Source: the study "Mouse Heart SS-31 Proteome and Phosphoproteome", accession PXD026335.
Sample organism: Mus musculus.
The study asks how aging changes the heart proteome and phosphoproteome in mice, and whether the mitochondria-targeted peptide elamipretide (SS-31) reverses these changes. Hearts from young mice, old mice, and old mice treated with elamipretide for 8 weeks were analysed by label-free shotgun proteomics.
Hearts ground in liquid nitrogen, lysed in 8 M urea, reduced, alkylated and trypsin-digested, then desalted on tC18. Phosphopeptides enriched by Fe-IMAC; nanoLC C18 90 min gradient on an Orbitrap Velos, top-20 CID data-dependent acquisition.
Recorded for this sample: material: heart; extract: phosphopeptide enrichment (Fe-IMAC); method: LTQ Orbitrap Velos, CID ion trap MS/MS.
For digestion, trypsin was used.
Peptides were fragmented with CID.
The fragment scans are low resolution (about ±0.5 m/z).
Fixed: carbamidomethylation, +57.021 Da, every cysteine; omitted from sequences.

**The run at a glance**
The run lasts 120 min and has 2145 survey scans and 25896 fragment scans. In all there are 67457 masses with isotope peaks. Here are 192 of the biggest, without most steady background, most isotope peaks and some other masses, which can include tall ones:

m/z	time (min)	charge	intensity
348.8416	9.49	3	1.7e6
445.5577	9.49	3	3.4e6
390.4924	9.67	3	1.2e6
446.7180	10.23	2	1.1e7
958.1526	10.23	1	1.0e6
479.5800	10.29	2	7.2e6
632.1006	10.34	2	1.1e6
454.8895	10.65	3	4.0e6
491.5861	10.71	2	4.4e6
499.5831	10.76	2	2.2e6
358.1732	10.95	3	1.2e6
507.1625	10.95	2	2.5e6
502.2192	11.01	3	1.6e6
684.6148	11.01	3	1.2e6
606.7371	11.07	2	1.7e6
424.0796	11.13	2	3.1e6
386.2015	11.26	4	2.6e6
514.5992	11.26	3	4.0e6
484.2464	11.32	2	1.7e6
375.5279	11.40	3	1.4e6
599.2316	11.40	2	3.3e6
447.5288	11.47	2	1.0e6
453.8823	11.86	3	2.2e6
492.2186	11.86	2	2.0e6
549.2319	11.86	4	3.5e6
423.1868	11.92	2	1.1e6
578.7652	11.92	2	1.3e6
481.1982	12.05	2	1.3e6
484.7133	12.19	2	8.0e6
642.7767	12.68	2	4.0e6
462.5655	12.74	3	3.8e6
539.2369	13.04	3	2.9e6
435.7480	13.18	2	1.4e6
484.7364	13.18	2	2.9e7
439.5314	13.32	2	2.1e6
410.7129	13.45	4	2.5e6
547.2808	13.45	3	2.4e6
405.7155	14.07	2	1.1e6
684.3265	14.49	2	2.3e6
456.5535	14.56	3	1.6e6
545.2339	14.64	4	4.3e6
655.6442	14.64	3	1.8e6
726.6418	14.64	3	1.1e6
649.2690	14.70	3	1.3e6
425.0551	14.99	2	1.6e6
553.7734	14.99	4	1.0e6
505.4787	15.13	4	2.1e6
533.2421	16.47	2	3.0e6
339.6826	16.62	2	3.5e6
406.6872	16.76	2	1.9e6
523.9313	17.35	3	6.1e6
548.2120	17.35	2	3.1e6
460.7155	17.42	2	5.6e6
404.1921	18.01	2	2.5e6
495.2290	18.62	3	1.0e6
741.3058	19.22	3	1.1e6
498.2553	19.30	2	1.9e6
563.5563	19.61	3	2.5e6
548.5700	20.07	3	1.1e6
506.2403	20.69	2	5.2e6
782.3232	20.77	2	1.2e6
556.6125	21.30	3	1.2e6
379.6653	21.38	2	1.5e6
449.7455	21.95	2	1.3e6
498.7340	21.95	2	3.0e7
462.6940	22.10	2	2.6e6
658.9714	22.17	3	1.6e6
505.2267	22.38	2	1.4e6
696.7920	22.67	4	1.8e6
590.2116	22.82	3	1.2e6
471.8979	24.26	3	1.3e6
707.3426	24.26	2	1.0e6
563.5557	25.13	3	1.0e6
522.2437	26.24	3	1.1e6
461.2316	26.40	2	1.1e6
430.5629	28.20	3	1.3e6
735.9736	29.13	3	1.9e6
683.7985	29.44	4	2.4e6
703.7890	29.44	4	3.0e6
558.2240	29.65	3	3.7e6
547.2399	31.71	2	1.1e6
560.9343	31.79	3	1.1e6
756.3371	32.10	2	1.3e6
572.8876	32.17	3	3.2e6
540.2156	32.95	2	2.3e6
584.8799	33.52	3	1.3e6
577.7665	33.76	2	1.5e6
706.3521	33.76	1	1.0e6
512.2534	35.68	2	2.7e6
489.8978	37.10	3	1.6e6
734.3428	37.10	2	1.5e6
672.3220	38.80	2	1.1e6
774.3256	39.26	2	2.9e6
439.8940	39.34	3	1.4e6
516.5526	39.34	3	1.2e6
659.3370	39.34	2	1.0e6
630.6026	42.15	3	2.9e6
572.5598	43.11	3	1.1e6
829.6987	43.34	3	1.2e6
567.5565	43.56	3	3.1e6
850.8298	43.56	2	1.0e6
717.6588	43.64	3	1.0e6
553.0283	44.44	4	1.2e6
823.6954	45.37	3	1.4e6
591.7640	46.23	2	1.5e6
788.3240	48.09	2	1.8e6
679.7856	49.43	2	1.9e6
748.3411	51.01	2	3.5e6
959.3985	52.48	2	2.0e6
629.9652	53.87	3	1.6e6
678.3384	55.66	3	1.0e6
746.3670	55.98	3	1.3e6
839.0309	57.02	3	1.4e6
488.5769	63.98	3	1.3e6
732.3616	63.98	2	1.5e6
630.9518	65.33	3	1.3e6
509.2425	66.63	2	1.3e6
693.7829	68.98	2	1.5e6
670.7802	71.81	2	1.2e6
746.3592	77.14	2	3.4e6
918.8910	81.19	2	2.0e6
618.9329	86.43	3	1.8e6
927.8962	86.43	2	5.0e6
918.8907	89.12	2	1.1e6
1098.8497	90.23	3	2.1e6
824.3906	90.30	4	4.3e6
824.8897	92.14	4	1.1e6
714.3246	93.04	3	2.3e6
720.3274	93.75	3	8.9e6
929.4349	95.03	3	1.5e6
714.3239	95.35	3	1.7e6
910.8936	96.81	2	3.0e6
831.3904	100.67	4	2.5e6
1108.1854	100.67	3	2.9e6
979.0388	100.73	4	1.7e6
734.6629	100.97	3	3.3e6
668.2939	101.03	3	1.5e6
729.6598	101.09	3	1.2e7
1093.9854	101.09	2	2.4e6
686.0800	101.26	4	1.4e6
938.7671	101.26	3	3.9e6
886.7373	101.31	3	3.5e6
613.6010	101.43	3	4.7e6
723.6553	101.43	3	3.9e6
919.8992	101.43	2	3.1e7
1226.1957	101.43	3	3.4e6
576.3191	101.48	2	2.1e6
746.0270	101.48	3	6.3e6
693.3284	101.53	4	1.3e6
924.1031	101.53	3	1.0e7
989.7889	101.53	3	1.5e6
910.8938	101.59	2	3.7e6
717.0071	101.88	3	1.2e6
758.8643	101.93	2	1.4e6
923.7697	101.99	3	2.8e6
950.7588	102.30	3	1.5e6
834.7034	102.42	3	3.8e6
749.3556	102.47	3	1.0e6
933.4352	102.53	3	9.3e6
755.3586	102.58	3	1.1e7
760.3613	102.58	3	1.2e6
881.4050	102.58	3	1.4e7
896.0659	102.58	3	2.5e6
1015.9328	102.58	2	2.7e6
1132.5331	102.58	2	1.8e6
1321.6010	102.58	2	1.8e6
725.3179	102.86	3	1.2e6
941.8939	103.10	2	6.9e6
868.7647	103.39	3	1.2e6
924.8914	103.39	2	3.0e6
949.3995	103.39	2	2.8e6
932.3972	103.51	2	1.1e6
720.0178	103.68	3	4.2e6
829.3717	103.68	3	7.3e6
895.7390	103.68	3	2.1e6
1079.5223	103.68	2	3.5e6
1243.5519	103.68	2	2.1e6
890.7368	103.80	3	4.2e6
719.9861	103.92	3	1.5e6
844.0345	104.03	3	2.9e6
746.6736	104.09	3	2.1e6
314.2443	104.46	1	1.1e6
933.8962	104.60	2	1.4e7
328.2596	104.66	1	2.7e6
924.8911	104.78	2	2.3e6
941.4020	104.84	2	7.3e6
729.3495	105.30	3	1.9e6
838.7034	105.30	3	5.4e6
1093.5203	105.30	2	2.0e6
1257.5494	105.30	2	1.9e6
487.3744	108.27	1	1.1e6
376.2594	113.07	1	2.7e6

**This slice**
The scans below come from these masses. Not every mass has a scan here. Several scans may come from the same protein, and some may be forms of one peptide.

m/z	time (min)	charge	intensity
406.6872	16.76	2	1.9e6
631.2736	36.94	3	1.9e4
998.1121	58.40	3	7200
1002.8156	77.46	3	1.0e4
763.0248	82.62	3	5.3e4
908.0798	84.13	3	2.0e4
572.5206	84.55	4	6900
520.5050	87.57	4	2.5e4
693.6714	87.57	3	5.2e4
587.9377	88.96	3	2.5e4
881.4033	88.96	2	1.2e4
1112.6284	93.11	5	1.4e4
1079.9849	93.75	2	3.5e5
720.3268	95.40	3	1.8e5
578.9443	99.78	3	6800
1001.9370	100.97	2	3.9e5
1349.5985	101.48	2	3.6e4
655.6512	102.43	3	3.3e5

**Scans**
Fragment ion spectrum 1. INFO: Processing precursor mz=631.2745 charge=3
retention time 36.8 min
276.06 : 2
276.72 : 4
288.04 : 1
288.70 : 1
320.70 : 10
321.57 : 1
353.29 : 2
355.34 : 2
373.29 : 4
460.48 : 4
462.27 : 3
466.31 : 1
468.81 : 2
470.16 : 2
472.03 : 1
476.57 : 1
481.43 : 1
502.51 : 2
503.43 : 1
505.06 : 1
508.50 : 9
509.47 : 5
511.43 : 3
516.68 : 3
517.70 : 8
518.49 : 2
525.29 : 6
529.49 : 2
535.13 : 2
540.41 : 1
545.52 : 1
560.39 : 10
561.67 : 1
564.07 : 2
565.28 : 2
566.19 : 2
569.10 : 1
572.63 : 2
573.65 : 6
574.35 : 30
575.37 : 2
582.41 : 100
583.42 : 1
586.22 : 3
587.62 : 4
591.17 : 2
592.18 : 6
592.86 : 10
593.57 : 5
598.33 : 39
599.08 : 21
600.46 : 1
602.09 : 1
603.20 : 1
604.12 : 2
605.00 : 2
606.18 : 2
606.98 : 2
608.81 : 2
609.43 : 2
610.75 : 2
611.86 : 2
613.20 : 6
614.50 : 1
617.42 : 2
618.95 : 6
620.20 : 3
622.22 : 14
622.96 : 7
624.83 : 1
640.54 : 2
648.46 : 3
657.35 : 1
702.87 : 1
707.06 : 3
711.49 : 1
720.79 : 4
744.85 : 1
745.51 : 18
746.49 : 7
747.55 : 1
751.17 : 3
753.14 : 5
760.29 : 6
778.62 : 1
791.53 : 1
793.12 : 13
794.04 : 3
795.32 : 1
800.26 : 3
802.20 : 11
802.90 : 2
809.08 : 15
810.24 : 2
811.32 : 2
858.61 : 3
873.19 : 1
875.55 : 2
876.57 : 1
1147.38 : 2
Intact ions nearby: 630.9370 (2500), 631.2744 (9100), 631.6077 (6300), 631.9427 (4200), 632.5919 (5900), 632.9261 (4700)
Annotation: y2 276.06 | y6 648.46 | y7 745.51 | y8 858.61 | b8^2 517.70 | b9^2 574.35 | b10^2 622.96 | b14^2 809.08 | b4-18 591.17 | b4-17 592.18 | b8-18^2 508.50 | b9-98^2 525.29 | y7 M+1 746.49
Likeliest peptide: RRS(+79.97)ESS(+79.97)GNLPSVADTR [possible, 40%]; or RRS(+79.97)ES(+79.97)SGNLPSVADTR [unlikely, 35%]; or RRSES(+79.97)S(+79.97)GNLPSVADTR [unlikely, 25%]

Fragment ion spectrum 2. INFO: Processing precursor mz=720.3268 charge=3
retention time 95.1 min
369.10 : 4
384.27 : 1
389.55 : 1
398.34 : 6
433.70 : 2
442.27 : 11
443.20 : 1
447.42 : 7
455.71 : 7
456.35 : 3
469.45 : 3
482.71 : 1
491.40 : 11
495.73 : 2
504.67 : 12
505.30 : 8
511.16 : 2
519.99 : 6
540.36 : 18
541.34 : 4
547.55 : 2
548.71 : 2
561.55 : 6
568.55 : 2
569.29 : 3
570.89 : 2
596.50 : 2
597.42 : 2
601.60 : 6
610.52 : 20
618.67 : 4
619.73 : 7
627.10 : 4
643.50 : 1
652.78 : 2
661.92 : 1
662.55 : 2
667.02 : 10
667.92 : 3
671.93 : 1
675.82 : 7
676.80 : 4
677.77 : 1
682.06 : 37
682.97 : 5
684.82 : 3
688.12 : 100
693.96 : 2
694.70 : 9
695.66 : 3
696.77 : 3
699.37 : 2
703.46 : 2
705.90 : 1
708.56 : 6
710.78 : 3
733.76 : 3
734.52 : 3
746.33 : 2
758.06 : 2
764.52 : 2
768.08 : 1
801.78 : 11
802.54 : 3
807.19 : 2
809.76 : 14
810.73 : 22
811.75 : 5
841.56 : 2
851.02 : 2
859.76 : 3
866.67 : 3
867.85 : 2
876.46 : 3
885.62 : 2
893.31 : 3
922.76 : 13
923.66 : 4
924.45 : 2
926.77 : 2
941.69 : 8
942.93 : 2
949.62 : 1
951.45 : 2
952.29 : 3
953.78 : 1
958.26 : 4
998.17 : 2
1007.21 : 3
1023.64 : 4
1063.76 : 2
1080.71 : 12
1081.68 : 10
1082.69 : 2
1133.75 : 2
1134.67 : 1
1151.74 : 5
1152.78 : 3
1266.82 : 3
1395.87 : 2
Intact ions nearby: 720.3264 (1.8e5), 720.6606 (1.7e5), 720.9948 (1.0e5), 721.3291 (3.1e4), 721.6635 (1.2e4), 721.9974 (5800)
Annotation: y6 694.70 | y7 809.76 | y8 922.76 | y9 1023.64 | y10 1080.71 | y11 1151.74 | y12 1266.82 | y13 1395.87 | y15^2 810.73 | b6 764.52 | b18^2 1007.21 | b4-98 442.27 | b7-17 876.46 | b7-98^2 398.34 | b9-98^2 491.40 | b10-98^2 519.99 | b12-98^2 627.10 | b12-18^2 667.02 | b17-18^2 941.69 | b18-98^2 958.26 | b4 or b9^2 540.36 | b11-18^2 or b5-17 610.52 | b15-98^2 or y15-18^2 801.78 | prec-98^3 688.12 | b4-98 M+1 443.20 | y6 M+1 695.66 | y8 M+1 923.66 | y10 M+1 1081.68 | y11 M+1 1152.78
Likeliest peptide: RTS(+79.97)DSHEDAGTLDFSSLLK [likely, 75%]; or RT(+79.97)SDSHEDAGTLDFSSLLK [unlikely, 25%]

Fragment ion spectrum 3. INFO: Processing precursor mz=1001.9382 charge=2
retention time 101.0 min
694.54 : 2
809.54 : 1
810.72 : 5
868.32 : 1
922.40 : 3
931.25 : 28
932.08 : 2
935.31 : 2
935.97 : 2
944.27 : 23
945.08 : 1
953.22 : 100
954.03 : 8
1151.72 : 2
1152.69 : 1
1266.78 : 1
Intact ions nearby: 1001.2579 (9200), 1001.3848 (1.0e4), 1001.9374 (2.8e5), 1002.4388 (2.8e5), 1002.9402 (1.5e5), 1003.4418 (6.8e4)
Annotation: y6 694.54 | y7 809.54 | y15^2 810.72 | prec-98^2 953.22
Likeliest peptide: TS(+79.97)DSHEDAGTLDFSSLLK [possible, 50%]; or T(+79.97)SDSHEDAGTLDFSSLLK [unlikely, 20%]; or TSDS(+79.97)HEDAGTLDFSSLLK [unlikely, 15%]

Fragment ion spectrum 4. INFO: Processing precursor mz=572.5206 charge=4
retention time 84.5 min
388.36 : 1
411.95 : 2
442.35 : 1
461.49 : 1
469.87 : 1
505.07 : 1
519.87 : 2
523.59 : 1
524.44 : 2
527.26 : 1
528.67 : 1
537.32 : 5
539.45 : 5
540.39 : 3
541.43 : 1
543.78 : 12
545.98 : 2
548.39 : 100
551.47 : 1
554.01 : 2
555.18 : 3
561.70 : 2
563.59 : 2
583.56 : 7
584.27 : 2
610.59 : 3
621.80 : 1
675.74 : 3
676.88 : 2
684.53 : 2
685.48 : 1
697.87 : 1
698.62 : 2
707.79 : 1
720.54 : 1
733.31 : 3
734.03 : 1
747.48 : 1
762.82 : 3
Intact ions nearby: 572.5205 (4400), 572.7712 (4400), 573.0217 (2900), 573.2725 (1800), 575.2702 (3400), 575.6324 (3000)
Annotation: b13^2 733.31 | prec-98^4 548.39
Likeliest peptide: RTSDS(+79.97)HEDAGTLDFSSLLKK [possible, 40%]; or RTS(+79.97)DSHEDAGTLDFSSLLKK [unlikely, 35%]; or RT(+79.97)SDSHEDAGTLDFSSLLKK [unlikely, 15%]

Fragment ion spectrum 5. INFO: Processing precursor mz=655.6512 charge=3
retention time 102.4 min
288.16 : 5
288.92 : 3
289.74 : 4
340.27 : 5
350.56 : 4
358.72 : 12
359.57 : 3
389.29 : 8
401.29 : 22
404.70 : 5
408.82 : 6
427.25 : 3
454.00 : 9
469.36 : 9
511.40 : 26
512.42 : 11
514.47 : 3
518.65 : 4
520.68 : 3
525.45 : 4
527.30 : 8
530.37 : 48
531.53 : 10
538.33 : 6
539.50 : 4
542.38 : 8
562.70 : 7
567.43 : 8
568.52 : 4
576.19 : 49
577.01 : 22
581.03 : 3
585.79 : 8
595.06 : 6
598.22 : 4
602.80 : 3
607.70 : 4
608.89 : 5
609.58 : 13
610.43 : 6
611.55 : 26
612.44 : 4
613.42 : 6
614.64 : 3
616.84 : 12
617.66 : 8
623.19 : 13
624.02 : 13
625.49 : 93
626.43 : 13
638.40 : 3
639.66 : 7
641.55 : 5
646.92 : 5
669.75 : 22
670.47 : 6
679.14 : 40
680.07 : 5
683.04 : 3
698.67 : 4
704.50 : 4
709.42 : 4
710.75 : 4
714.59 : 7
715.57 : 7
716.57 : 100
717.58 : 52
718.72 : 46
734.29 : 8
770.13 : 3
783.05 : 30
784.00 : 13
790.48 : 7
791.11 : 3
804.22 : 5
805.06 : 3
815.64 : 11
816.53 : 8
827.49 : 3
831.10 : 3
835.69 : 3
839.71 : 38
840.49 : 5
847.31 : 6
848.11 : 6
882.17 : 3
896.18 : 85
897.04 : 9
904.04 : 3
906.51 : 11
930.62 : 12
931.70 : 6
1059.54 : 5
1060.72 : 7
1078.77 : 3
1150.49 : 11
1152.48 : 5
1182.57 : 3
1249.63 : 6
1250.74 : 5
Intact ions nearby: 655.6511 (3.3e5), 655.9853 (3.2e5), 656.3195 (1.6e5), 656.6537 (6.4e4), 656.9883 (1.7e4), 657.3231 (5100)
Annotation: y2 288.16 | y3 401.29 | y5 716.57 | y5^2 358.72 | y6 815.64 | y7 930.62 | y8 1059.54 | y9^2 595.06 | y11^2 679.14 | y12^2 714.59 | y14^2 835.69 | b4 538.33 | b5 609.58 | b7^2 389.29 | b8 906.51 | b8^2 454.00 | b10 1150.49 | b11 1249.63 | b11^2 625.49 | b13^2 783.05 | b14^2 839.71 | b15^2 896.18 | b5-98 511.40 | b7-98^2 340.27 | b9-98^2 469.36 | b14-98^2 790.48 | b15-98^2 847.31 | y4 or y8^2 530.37 | b10^2 or b11-98^2 576.19 | prec-98^3 623.19 | b5-98 M+1 512.42 | b5 M+1 610.43 | y5 M+1 717.58 | y7 M+1 931.70 | b11 M+1 1250.74
Likeliest peptide: S(+79.97)KLEAPAEEDVWEILR [confident, 99%]

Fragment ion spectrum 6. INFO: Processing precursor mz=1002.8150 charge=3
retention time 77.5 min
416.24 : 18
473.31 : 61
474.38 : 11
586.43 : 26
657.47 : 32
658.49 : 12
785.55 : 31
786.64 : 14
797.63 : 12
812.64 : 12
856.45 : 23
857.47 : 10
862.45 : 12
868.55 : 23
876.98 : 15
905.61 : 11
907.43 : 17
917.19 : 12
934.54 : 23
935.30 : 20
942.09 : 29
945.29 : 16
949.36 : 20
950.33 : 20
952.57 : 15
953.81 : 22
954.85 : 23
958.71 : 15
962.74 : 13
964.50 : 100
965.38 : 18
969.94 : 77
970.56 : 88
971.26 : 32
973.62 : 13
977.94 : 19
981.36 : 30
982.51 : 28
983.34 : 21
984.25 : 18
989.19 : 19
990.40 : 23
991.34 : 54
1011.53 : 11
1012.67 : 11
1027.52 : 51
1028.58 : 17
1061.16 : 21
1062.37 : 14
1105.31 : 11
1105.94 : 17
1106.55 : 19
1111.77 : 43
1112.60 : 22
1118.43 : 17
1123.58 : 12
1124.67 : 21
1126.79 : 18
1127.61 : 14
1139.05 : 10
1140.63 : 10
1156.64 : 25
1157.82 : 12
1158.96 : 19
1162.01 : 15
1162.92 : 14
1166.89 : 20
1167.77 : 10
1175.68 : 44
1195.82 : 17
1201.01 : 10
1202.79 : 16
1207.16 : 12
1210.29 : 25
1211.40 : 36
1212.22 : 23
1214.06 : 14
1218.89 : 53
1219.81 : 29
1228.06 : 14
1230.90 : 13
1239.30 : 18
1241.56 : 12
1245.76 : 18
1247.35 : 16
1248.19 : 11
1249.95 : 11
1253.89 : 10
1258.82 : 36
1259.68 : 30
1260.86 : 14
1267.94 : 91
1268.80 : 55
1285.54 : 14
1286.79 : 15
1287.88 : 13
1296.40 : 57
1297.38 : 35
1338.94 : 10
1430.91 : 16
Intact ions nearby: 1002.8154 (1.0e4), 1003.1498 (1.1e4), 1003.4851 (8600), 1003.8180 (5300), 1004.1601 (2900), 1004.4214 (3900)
Annotation: y5 473.31 | y6 586.43 | y7 657.47 | y8 785.55 | y9 856.45 | y11 1027.52 | y12 1156.64 | y13 1285.54 | y18^2 942.09 | b10 1011.53 | b11 1124.67 | b21^2 1111.77 | b22^2 1175.68 | b23^2 1211.40 | b24^2 1267.94 | y10-18 952.57 | b16-98^2 812.64 | b17-98^2 876.98 | b22-98^2 1126.79 | b24-98^2 1218.89 | b24-18^2 1258.82 | b4 or y4 416.24 | b25-98^2 or y25-98^2 1247.35 | y25^2 or b25^2 1296.40 | b28^2 or y28-18^2 1430.91 | y5 M+1 474.38 | y7 M+1 658.49 | y8 M+1 786.64 | y9 M+1 857.47 | y11 M+1 1028.58 | y12 M+1 1157.82
Likeliest peptide: KSAEPLANTVLAS(+79.97)ETEEEGNAQALGPTAK [likely, 75%]; or KSAEPLANTVLASET(+79.97)EEEGNAQALGPTAK [unlikely, 20%]

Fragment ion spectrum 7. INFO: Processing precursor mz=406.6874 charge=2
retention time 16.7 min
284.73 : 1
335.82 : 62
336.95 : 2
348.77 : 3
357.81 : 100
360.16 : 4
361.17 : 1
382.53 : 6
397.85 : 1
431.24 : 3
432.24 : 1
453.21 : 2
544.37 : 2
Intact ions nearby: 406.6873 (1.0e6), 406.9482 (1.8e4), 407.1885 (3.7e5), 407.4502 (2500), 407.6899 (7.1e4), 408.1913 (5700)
Annotation: y4 360.16 | y5 431.24 | y6 544.37 | b4 453.21 | prec-98^2 357.81 | y4 M+1 361.17 | y5 M+1 432.24
Likeliest peptide: TS(+79.97)LAGAGR [likely, 70%]; or T(+79.97)SLAGAGR [unlikely, 20%]

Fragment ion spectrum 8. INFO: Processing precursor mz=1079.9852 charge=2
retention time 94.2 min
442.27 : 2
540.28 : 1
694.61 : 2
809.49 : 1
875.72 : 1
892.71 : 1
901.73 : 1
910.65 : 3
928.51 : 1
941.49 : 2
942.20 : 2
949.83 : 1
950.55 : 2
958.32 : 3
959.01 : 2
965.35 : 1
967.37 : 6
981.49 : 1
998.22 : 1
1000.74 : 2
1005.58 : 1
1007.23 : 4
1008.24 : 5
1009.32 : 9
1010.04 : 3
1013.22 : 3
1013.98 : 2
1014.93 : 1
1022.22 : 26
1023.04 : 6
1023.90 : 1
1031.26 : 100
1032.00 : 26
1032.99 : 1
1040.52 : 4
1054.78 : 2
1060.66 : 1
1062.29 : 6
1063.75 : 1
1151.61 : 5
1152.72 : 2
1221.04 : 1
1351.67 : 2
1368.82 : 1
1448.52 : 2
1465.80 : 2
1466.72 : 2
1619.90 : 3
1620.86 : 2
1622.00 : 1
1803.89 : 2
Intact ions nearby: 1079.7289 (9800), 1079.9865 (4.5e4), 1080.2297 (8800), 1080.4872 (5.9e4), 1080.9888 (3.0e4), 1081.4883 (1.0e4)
Annotation: y6 694.61 | y11 1151.61 | y15 1619.90 | b8 1008.24 | b18^2 1007.23 | y17-98 1803.89 | b4-98 442.27 | b8-98 910.65 | b9-98 981.49 | b9-17 1062.29 | b18-98^2 958.32 | prec-98^2 1031.26 | y11 M+1 1152.72 | y15 M+1 1620.86
Likeliest peptide: RTS(+79.97)DSHEDAGTLDFSSLLK [likely, 70%]; or RT(+79.97)SDSHEDAGTLDFSSLLK [unlikely, 20%]; or RTSDS(+79.97)HEDAGTLDFSSLLK [unlikely, 5%]

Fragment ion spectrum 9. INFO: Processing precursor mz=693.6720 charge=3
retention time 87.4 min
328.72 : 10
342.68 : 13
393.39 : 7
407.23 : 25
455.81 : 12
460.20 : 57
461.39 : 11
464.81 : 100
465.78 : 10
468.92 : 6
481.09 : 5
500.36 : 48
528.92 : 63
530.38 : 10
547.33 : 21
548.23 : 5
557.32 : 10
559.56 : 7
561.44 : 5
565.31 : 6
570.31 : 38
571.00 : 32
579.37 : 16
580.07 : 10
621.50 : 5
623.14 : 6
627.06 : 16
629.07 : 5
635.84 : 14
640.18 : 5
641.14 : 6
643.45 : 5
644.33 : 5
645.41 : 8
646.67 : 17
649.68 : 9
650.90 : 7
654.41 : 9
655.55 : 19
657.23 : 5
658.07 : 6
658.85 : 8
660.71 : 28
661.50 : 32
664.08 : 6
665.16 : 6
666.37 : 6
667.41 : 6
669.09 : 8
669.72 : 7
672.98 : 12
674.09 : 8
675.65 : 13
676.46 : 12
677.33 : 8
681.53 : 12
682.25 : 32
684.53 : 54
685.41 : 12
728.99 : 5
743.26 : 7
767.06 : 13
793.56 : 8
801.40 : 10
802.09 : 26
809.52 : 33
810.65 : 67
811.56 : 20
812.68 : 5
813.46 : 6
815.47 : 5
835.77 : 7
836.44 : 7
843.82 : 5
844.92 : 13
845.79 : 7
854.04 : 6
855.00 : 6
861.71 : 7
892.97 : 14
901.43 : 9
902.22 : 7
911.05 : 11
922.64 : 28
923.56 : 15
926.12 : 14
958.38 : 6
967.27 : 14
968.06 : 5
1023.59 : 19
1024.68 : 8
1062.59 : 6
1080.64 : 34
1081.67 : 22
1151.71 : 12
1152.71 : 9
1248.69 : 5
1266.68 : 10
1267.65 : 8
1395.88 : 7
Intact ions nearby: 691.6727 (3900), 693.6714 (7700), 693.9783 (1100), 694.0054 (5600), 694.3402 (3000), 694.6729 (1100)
Annotation: y7 809.52 | y8 922.64 | y9 1023.59 | y10 1080.64 | y11 1151.71 | y12 1266.68 | y13 1395.88 | b6^2 342.68 | b7 813.46 | b7^2 407.23 | b8^2 464.81 | b9^2 500.36 | b10^2 528.92 | b12^2 635.84 | b16^2 854.04 | b18^2 967.27 | b12-18^2 627.06 | b16-18^2 844.92 | b17-18^2 901.43 | b4 or y4 460.20 | y5-17 or b5-17 530.38 | y5 or b5 547.33 | b11^2 or y16^3 579.37 | b6 or b13-18^2 684.53 | b14^2 or y14^2 767.06 | b15-18^2 or y15-18^2 801.40 | y15^2 or b15^2 810.65 | y8 M+1 923.56 | y9 M+1 1024.68 | y10 M+1 1081.67 | y11 M+1 1152.71 | y12 M+1 1267.65
Likeliest peptide: RTSDSHEDAGTLDFSSLLK [confident, 99%]

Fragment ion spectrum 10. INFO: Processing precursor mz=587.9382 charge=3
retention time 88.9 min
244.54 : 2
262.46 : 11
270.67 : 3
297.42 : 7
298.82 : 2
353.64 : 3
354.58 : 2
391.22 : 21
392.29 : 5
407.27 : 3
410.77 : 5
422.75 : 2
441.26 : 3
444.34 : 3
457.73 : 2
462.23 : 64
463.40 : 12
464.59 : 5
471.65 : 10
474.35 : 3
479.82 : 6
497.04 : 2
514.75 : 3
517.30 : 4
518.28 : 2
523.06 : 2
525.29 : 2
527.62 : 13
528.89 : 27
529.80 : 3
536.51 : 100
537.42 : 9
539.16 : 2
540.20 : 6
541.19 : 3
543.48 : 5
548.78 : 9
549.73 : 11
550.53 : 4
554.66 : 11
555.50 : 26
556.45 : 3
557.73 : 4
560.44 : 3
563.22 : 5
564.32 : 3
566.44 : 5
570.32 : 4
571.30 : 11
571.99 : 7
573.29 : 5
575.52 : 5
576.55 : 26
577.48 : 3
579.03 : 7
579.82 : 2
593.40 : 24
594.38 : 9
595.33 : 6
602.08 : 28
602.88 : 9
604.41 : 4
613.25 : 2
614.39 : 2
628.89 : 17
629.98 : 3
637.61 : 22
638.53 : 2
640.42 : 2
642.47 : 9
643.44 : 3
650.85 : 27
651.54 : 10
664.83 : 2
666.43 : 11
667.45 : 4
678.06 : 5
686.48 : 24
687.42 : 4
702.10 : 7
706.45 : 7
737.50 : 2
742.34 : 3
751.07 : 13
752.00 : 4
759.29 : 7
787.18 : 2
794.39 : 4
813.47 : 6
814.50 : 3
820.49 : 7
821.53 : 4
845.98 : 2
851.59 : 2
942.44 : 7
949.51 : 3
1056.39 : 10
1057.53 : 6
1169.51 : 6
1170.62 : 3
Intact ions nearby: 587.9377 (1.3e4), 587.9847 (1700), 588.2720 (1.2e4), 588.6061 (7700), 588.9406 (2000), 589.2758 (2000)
Annotation: y2 262.46 | y3 391.22 | y4 462.23 | y5 593.40 | y6 706.45 | y7 820.49 | y8 949.51 | y9^2 548.78 | b5 666.43 | b6 813.47 | b7 942.44 | b7^2 471.65 | b8 1056.39 | b8^2 528.89 | b9 1169.51 | b10^2 650.85 | b11^2 686.48 | b12^2 751.07 | b7-98^2 422.75 | b8-98^2 479.82 | b9-98^2 536.51 | b9-18^2 576.55 | b10-98^2 602.08 | b11-98^2 637.61 | b12-98^2 702.10 | prec-98^3 555.50 | y3 M+1 392.29 | y4 M+1 463.40 | y5 M+1 594.38 | b5 M+1 667.45 | b6 M+1 814.50 | y7 M+1 821.53 | b8 M+1 1057.53 | b9 M+1 1170.62
Likeliest peptide: RLS(+79.97)TQFENLMAESR [likely, 75%]; or RLST(+79.97)QFENLMAESR [unlikely, 25%]

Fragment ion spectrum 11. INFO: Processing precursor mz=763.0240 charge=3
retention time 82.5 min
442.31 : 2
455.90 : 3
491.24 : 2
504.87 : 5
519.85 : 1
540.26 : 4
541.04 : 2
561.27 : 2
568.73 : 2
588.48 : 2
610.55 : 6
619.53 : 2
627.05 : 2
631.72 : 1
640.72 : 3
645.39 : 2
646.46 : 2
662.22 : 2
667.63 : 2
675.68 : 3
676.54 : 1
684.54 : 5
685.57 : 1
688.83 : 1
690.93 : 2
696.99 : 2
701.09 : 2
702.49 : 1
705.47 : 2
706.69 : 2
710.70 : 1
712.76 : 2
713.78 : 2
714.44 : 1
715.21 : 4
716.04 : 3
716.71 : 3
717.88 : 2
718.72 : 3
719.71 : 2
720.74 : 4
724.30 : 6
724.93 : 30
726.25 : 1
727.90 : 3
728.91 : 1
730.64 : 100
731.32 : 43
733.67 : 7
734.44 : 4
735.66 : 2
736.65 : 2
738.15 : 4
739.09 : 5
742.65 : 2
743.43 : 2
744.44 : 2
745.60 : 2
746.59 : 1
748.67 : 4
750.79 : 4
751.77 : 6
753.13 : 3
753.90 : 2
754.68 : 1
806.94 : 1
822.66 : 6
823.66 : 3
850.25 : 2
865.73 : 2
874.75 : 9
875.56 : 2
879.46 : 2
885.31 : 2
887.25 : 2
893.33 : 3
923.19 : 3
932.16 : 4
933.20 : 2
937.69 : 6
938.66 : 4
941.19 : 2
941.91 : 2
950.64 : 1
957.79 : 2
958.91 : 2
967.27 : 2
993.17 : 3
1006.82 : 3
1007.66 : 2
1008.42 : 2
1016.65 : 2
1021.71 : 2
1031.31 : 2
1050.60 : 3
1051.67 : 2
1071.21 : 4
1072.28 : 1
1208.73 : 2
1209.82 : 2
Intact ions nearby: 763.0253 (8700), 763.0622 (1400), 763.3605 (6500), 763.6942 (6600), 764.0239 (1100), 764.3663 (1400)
Annotation: y7 822.66 | y8 937.69 | y9 1050.60 | y11 1208.73 | y16^2 874.75 | y17^2 932.16 | b4 540.26 | b7 893.33 | b8-98^2 455.90 | b13-98^2 684.54 | prec-98^3 730.64 | y7 M+1 823.66 | y8 M+1 938.66 | y9 M+1 1051.67 | y11 M+1 1209.82
Likeliest peptide: RTS(+79.97)DSHEDAGTLDFSSLLKK [possible, 40%]; or RTSDS(+79.97)HEDAGTLDFSSLLKK [unlikely, 35%]; or RT(+79.97)SDSHEDAGTLDFSSLLKK [unlikely, 20%]

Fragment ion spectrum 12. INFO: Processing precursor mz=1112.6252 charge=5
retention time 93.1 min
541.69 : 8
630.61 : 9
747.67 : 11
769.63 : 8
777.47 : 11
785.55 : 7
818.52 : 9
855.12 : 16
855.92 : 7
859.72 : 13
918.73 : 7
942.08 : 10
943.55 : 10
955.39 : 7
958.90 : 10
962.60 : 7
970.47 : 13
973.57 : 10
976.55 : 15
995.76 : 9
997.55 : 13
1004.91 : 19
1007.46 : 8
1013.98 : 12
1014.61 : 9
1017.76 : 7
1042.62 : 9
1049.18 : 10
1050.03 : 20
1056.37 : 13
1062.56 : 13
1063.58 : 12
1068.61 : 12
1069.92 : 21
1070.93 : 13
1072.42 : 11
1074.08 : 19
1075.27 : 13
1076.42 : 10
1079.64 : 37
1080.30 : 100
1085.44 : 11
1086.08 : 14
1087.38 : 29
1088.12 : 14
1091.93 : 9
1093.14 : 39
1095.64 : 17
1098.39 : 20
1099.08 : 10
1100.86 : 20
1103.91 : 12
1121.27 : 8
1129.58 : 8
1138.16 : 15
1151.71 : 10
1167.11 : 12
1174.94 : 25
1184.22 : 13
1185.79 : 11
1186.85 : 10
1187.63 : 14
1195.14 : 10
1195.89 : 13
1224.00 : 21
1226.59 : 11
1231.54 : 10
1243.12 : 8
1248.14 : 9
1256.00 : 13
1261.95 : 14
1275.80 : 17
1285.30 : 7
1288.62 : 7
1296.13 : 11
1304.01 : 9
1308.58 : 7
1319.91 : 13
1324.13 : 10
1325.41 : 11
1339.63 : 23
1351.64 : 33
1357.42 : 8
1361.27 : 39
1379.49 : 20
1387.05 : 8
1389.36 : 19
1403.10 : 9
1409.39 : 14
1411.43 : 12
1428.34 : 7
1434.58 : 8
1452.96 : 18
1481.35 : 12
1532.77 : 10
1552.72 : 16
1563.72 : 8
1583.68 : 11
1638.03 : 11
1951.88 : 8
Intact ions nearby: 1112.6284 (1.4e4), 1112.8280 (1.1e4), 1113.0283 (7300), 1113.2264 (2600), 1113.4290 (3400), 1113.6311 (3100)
Annotation: nothing assigned
Likeliest peptide: none found

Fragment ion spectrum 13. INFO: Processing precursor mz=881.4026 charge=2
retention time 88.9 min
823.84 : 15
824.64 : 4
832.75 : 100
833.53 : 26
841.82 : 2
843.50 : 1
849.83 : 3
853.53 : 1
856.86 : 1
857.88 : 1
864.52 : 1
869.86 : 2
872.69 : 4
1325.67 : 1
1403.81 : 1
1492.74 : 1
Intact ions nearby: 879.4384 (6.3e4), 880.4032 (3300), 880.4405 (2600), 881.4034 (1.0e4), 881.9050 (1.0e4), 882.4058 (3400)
Annotation: nothing assigned
Likeliest peptide: none found

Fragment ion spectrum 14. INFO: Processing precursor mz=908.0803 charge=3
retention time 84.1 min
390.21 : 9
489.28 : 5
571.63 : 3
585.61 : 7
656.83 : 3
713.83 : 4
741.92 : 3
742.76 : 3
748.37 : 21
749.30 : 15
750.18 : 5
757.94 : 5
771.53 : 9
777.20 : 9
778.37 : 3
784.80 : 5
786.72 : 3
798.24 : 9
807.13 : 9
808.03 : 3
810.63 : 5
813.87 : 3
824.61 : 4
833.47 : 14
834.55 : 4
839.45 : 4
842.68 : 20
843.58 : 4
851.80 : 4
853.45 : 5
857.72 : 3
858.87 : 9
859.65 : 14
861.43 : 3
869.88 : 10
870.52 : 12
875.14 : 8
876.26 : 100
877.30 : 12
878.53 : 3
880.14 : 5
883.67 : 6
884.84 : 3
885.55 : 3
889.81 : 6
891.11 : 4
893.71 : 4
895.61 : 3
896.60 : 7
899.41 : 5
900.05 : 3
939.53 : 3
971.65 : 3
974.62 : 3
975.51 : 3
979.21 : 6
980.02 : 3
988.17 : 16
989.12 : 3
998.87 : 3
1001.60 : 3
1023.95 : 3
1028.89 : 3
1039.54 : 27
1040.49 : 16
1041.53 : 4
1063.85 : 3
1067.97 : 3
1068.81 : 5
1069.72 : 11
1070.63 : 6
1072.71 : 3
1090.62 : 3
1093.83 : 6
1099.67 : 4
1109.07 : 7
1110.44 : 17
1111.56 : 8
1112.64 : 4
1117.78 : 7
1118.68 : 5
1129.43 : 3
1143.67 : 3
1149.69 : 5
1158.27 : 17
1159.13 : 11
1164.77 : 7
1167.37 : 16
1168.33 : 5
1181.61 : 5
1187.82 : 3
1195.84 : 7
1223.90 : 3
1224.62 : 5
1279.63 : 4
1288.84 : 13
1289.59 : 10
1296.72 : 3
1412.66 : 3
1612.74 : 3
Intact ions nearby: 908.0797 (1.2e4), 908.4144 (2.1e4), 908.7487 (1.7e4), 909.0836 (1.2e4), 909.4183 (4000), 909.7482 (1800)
Annotation: y4 390.21 | y5 489.28 | y7 748.37 | y8 876.26 | y9 1039.54 | y11 1181.61 | y12 1296.72 | y14^2 741.92 | y19^2 1069.72 | b12^2 713.83 | b13^2 771.53 | b14 1612.74 | b14^2 807.13 | b15^2 842.68 | b17^2 988.17 | b23^2 1288.84 | b14-98^2 757.94 | b16-98^2 875.14 | b20-18^2 1158.27 | y10 or b9-17 1110.44 | b20^2 or y21-18^2 1167.37 | y8 M+1 877.30
Likeliest peptide: RTLTIS(+79.97)QCSLADDAAYQCVVGGEK [likely, 65%]; or RTLTISQCS(+79.97)LADDAAYQCVVGGEK [unlikely, 15%]; or RTLT(+79.97)ISQCSLADDAAYQCVVGGEK [unlikely, 10%]; or RT(+79.97)LTISQCSLADDAAYQCVVGGEK [unlikely, 5%]

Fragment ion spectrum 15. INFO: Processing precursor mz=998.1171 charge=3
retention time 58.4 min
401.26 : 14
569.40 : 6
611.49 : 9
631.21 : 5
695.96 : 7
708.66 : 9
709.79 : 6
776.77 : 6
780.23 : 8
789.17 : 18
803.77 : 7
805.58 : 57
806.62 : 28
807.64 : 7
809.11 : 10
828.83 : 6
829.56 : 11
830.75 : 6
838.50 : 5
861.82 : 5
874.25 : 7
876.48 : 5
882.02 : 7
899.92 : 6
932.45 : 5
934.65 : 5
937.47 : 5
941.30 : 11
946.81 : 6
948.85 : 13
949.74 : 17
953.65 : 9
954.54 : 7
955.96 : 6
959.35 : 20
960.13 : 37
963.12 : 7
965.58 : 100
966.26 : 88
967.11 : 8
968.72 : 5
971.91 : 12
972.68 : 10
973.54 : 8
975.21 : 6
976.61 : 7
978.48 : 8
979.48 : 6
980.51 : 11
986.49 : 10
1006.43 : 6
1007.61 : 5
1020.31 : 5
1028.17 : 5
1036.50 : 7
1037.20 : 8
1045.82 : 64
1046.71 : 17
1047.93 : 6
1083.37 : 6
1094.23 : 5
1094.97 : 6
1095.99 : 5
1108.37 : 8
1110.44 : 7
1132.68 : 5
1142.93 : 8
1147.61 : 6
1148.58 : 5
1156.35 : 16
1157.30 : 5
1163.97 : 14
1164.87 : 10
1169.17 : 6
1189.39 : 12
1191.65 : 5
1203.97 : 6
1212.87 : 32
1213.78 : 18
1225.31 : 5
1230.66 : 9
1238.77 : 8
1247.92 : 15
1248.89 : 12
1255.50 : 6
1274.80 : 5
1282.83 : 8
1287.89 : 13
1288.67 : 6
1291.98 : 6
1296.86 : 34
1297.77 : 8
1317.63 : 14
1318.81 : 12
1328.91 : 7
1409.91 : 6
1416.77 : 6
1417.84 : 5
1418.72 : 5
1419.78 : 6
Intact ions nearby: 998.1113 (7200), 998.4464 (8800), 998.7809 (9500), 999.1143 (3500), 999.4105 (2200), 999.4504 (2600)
Annotation: y3 401.26 | y5 611.49 | y7 805.58 | y10 1230.66 | y11 1317.63 | y12 1416.77 | y22^2 1212.87 | y22^3 809.11 | b6 569.40 | b12 1147.61 | b16^2 789.17 | b17^2 838.50 | b18^2 882.02 | b25^2 1296.86 | y10-98 1132.68 | b17-18^2 829.56 | b21-98^2 1045.82 | b22-98^2 1094.23 | b25-98^2 1247.92 | b25-18^2 1287.89 | b16-18^2 or b16-17^2 780.23 | y21^2 or y22-98^2 1163.97 | prec-98^3 965.58 | y7 M+1 806.62 | y11 M+1 1318.81 | y12 M+1 1417.84
Likeliest peptide: (-17.03)-QEVAGTPHSGAEKDADVSEES(+79.97)PPPLPER [probable, 95%]

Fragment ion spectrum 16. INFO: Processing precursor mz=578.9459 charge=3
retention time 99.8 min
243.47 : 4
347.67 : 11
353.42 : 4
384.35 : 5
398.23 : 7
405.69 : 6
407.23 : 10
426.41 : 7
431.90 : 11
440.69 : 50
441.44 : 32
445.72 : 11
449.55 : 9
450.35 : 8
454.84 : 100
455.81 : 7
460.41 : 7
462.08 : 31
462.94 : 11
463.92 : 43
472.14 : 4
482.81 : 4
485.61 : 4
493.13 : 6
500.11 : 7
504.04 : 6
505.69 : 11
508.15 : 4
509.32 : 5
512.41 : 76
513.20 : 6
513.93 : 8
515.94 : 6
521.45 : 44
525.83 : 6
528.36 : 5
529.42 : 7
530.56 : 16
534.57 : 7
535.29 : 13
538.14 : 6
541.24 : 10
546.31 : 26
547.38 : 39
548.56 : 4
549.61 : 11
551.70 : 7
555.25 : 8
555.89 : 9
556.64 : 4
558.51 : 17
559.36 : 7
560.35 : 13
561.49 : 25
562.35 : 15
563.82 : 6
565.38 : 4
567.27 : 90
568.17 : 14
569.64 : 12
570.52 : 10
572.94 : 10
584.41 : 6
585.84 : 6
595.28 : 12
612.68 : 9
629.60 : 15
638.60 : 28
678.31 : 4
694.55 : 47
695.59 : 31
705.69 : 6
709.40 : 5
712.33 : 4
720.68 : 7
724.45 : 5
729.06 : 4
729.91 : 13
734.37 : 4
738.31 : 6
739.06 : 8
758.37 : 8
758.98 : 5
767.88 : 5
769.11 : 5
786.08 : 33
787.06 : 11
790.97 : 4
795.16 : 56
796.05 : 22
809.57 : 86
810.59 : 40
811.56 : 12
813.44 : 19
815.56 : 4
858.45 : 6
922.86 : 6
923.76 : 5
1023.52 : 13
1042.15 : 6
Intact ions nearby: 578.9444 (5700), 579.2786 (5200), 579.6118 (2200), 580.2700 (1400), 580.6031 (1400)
Compared with scan 9, the neutral mass is about 344.18 Da lighter. Shared peaks include that scan's y7. Moved by the same mass, divided by the ion's charge: scan 9's b12^2 to 463.92 (b9^2 here), b18^2 to 795.16 (b15^2 here).
Annotation: y4 460.41 | y5 547.38 | y6 694.55 | y7 809.57 | y8^2 462.08 | y9^2 512.41 | y10^2 541.24 | b5 584.41 | b7 712.33 | b8 813.44 | b8^2 407.23 | b9^2 463.92 | b10^2 521.45 | b12^2 638.60 | b15^2 795.16 | y5-18 529.42 | b9-18^2 454.84 | b12-18^2 629.60 | b15-18^2 786.08 | y9 or b10-18 1023.52 | y5 M+1 548.56
Likeliest peptide: DSHEDAGTLDFSSLLK [confident, 99%]

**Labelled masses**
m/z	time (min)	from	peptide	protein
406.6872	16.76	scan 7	TS(+79.97)LAGAGR (site uncertain)	Mybpc3
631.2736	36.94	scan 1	RRS(+79.97)ESS(+79.97)GNLPSVADTR (site uncertain)	Akap1
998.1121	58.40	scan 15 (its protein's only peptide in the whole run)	(-17.03)-QEVAGTPHSGAEKDADVSEES(+79.97)PPPLPER	Ptpn12 (rests on one peptide)
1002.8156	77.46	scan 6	KSAEPLANTVLAS(+79.97)ETEEEGNAQALGPTAK (site uncertain)	Tcof1
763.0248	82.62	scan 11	RTS(+79.97)DSHEDAGTLDFSSLLKK (site uncertain)	Mybpc3
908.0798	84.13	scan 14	RTLTIS(+79.97)QCSLADDAAYQCVVGGEK (site uncertain)	Mybpc3
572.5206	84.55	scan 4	RTSDS(+79.97)HEDAGTLDFSSLLKK (site uncertain)	Mybpc3
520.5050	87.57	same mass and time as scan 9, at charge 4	RTSDSHEDAGTLDFSSLLK	Mybpc3
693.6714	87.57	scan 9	RTSDSHEDAGTLDFSSLLK	Mybpc3
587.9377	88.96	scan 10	RLS(+79.97)TQFENLMAESR (site uncertain)	Sync
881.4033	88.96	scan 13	unknown	-
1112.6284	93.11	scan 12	unknown	-
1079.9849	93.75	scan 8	RTS(+79.97)DSHEDAGTLDFSSLLK (site uncertain)	Mybpc3
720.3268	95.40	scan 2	RTS(+79.97)DSHEDAGTLDFSSLLK (site uncertain)	Mybpc3
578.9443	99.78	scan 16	DSHEDAGTLDFSSLLK	Mybpc3
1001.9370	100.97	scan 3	TS(+79.97)DSHEDAGTLDFSSLLK (site uncertain)	Mybpc3
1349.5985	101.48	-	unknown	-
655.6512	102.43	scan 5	S(+79.97)KLEAPAEEDVWEILR	Mybpc3

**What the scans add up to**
- Scans 2, 3, 4, 5, 7, 8, 9, 11, 14 and 16: 7 peptides of Myosin-binding protein C, cardiac-type (Mybpc3, Q3UIK0). These scans cover residues 280-307, 315-330 and 423-446 of its 1278 residues.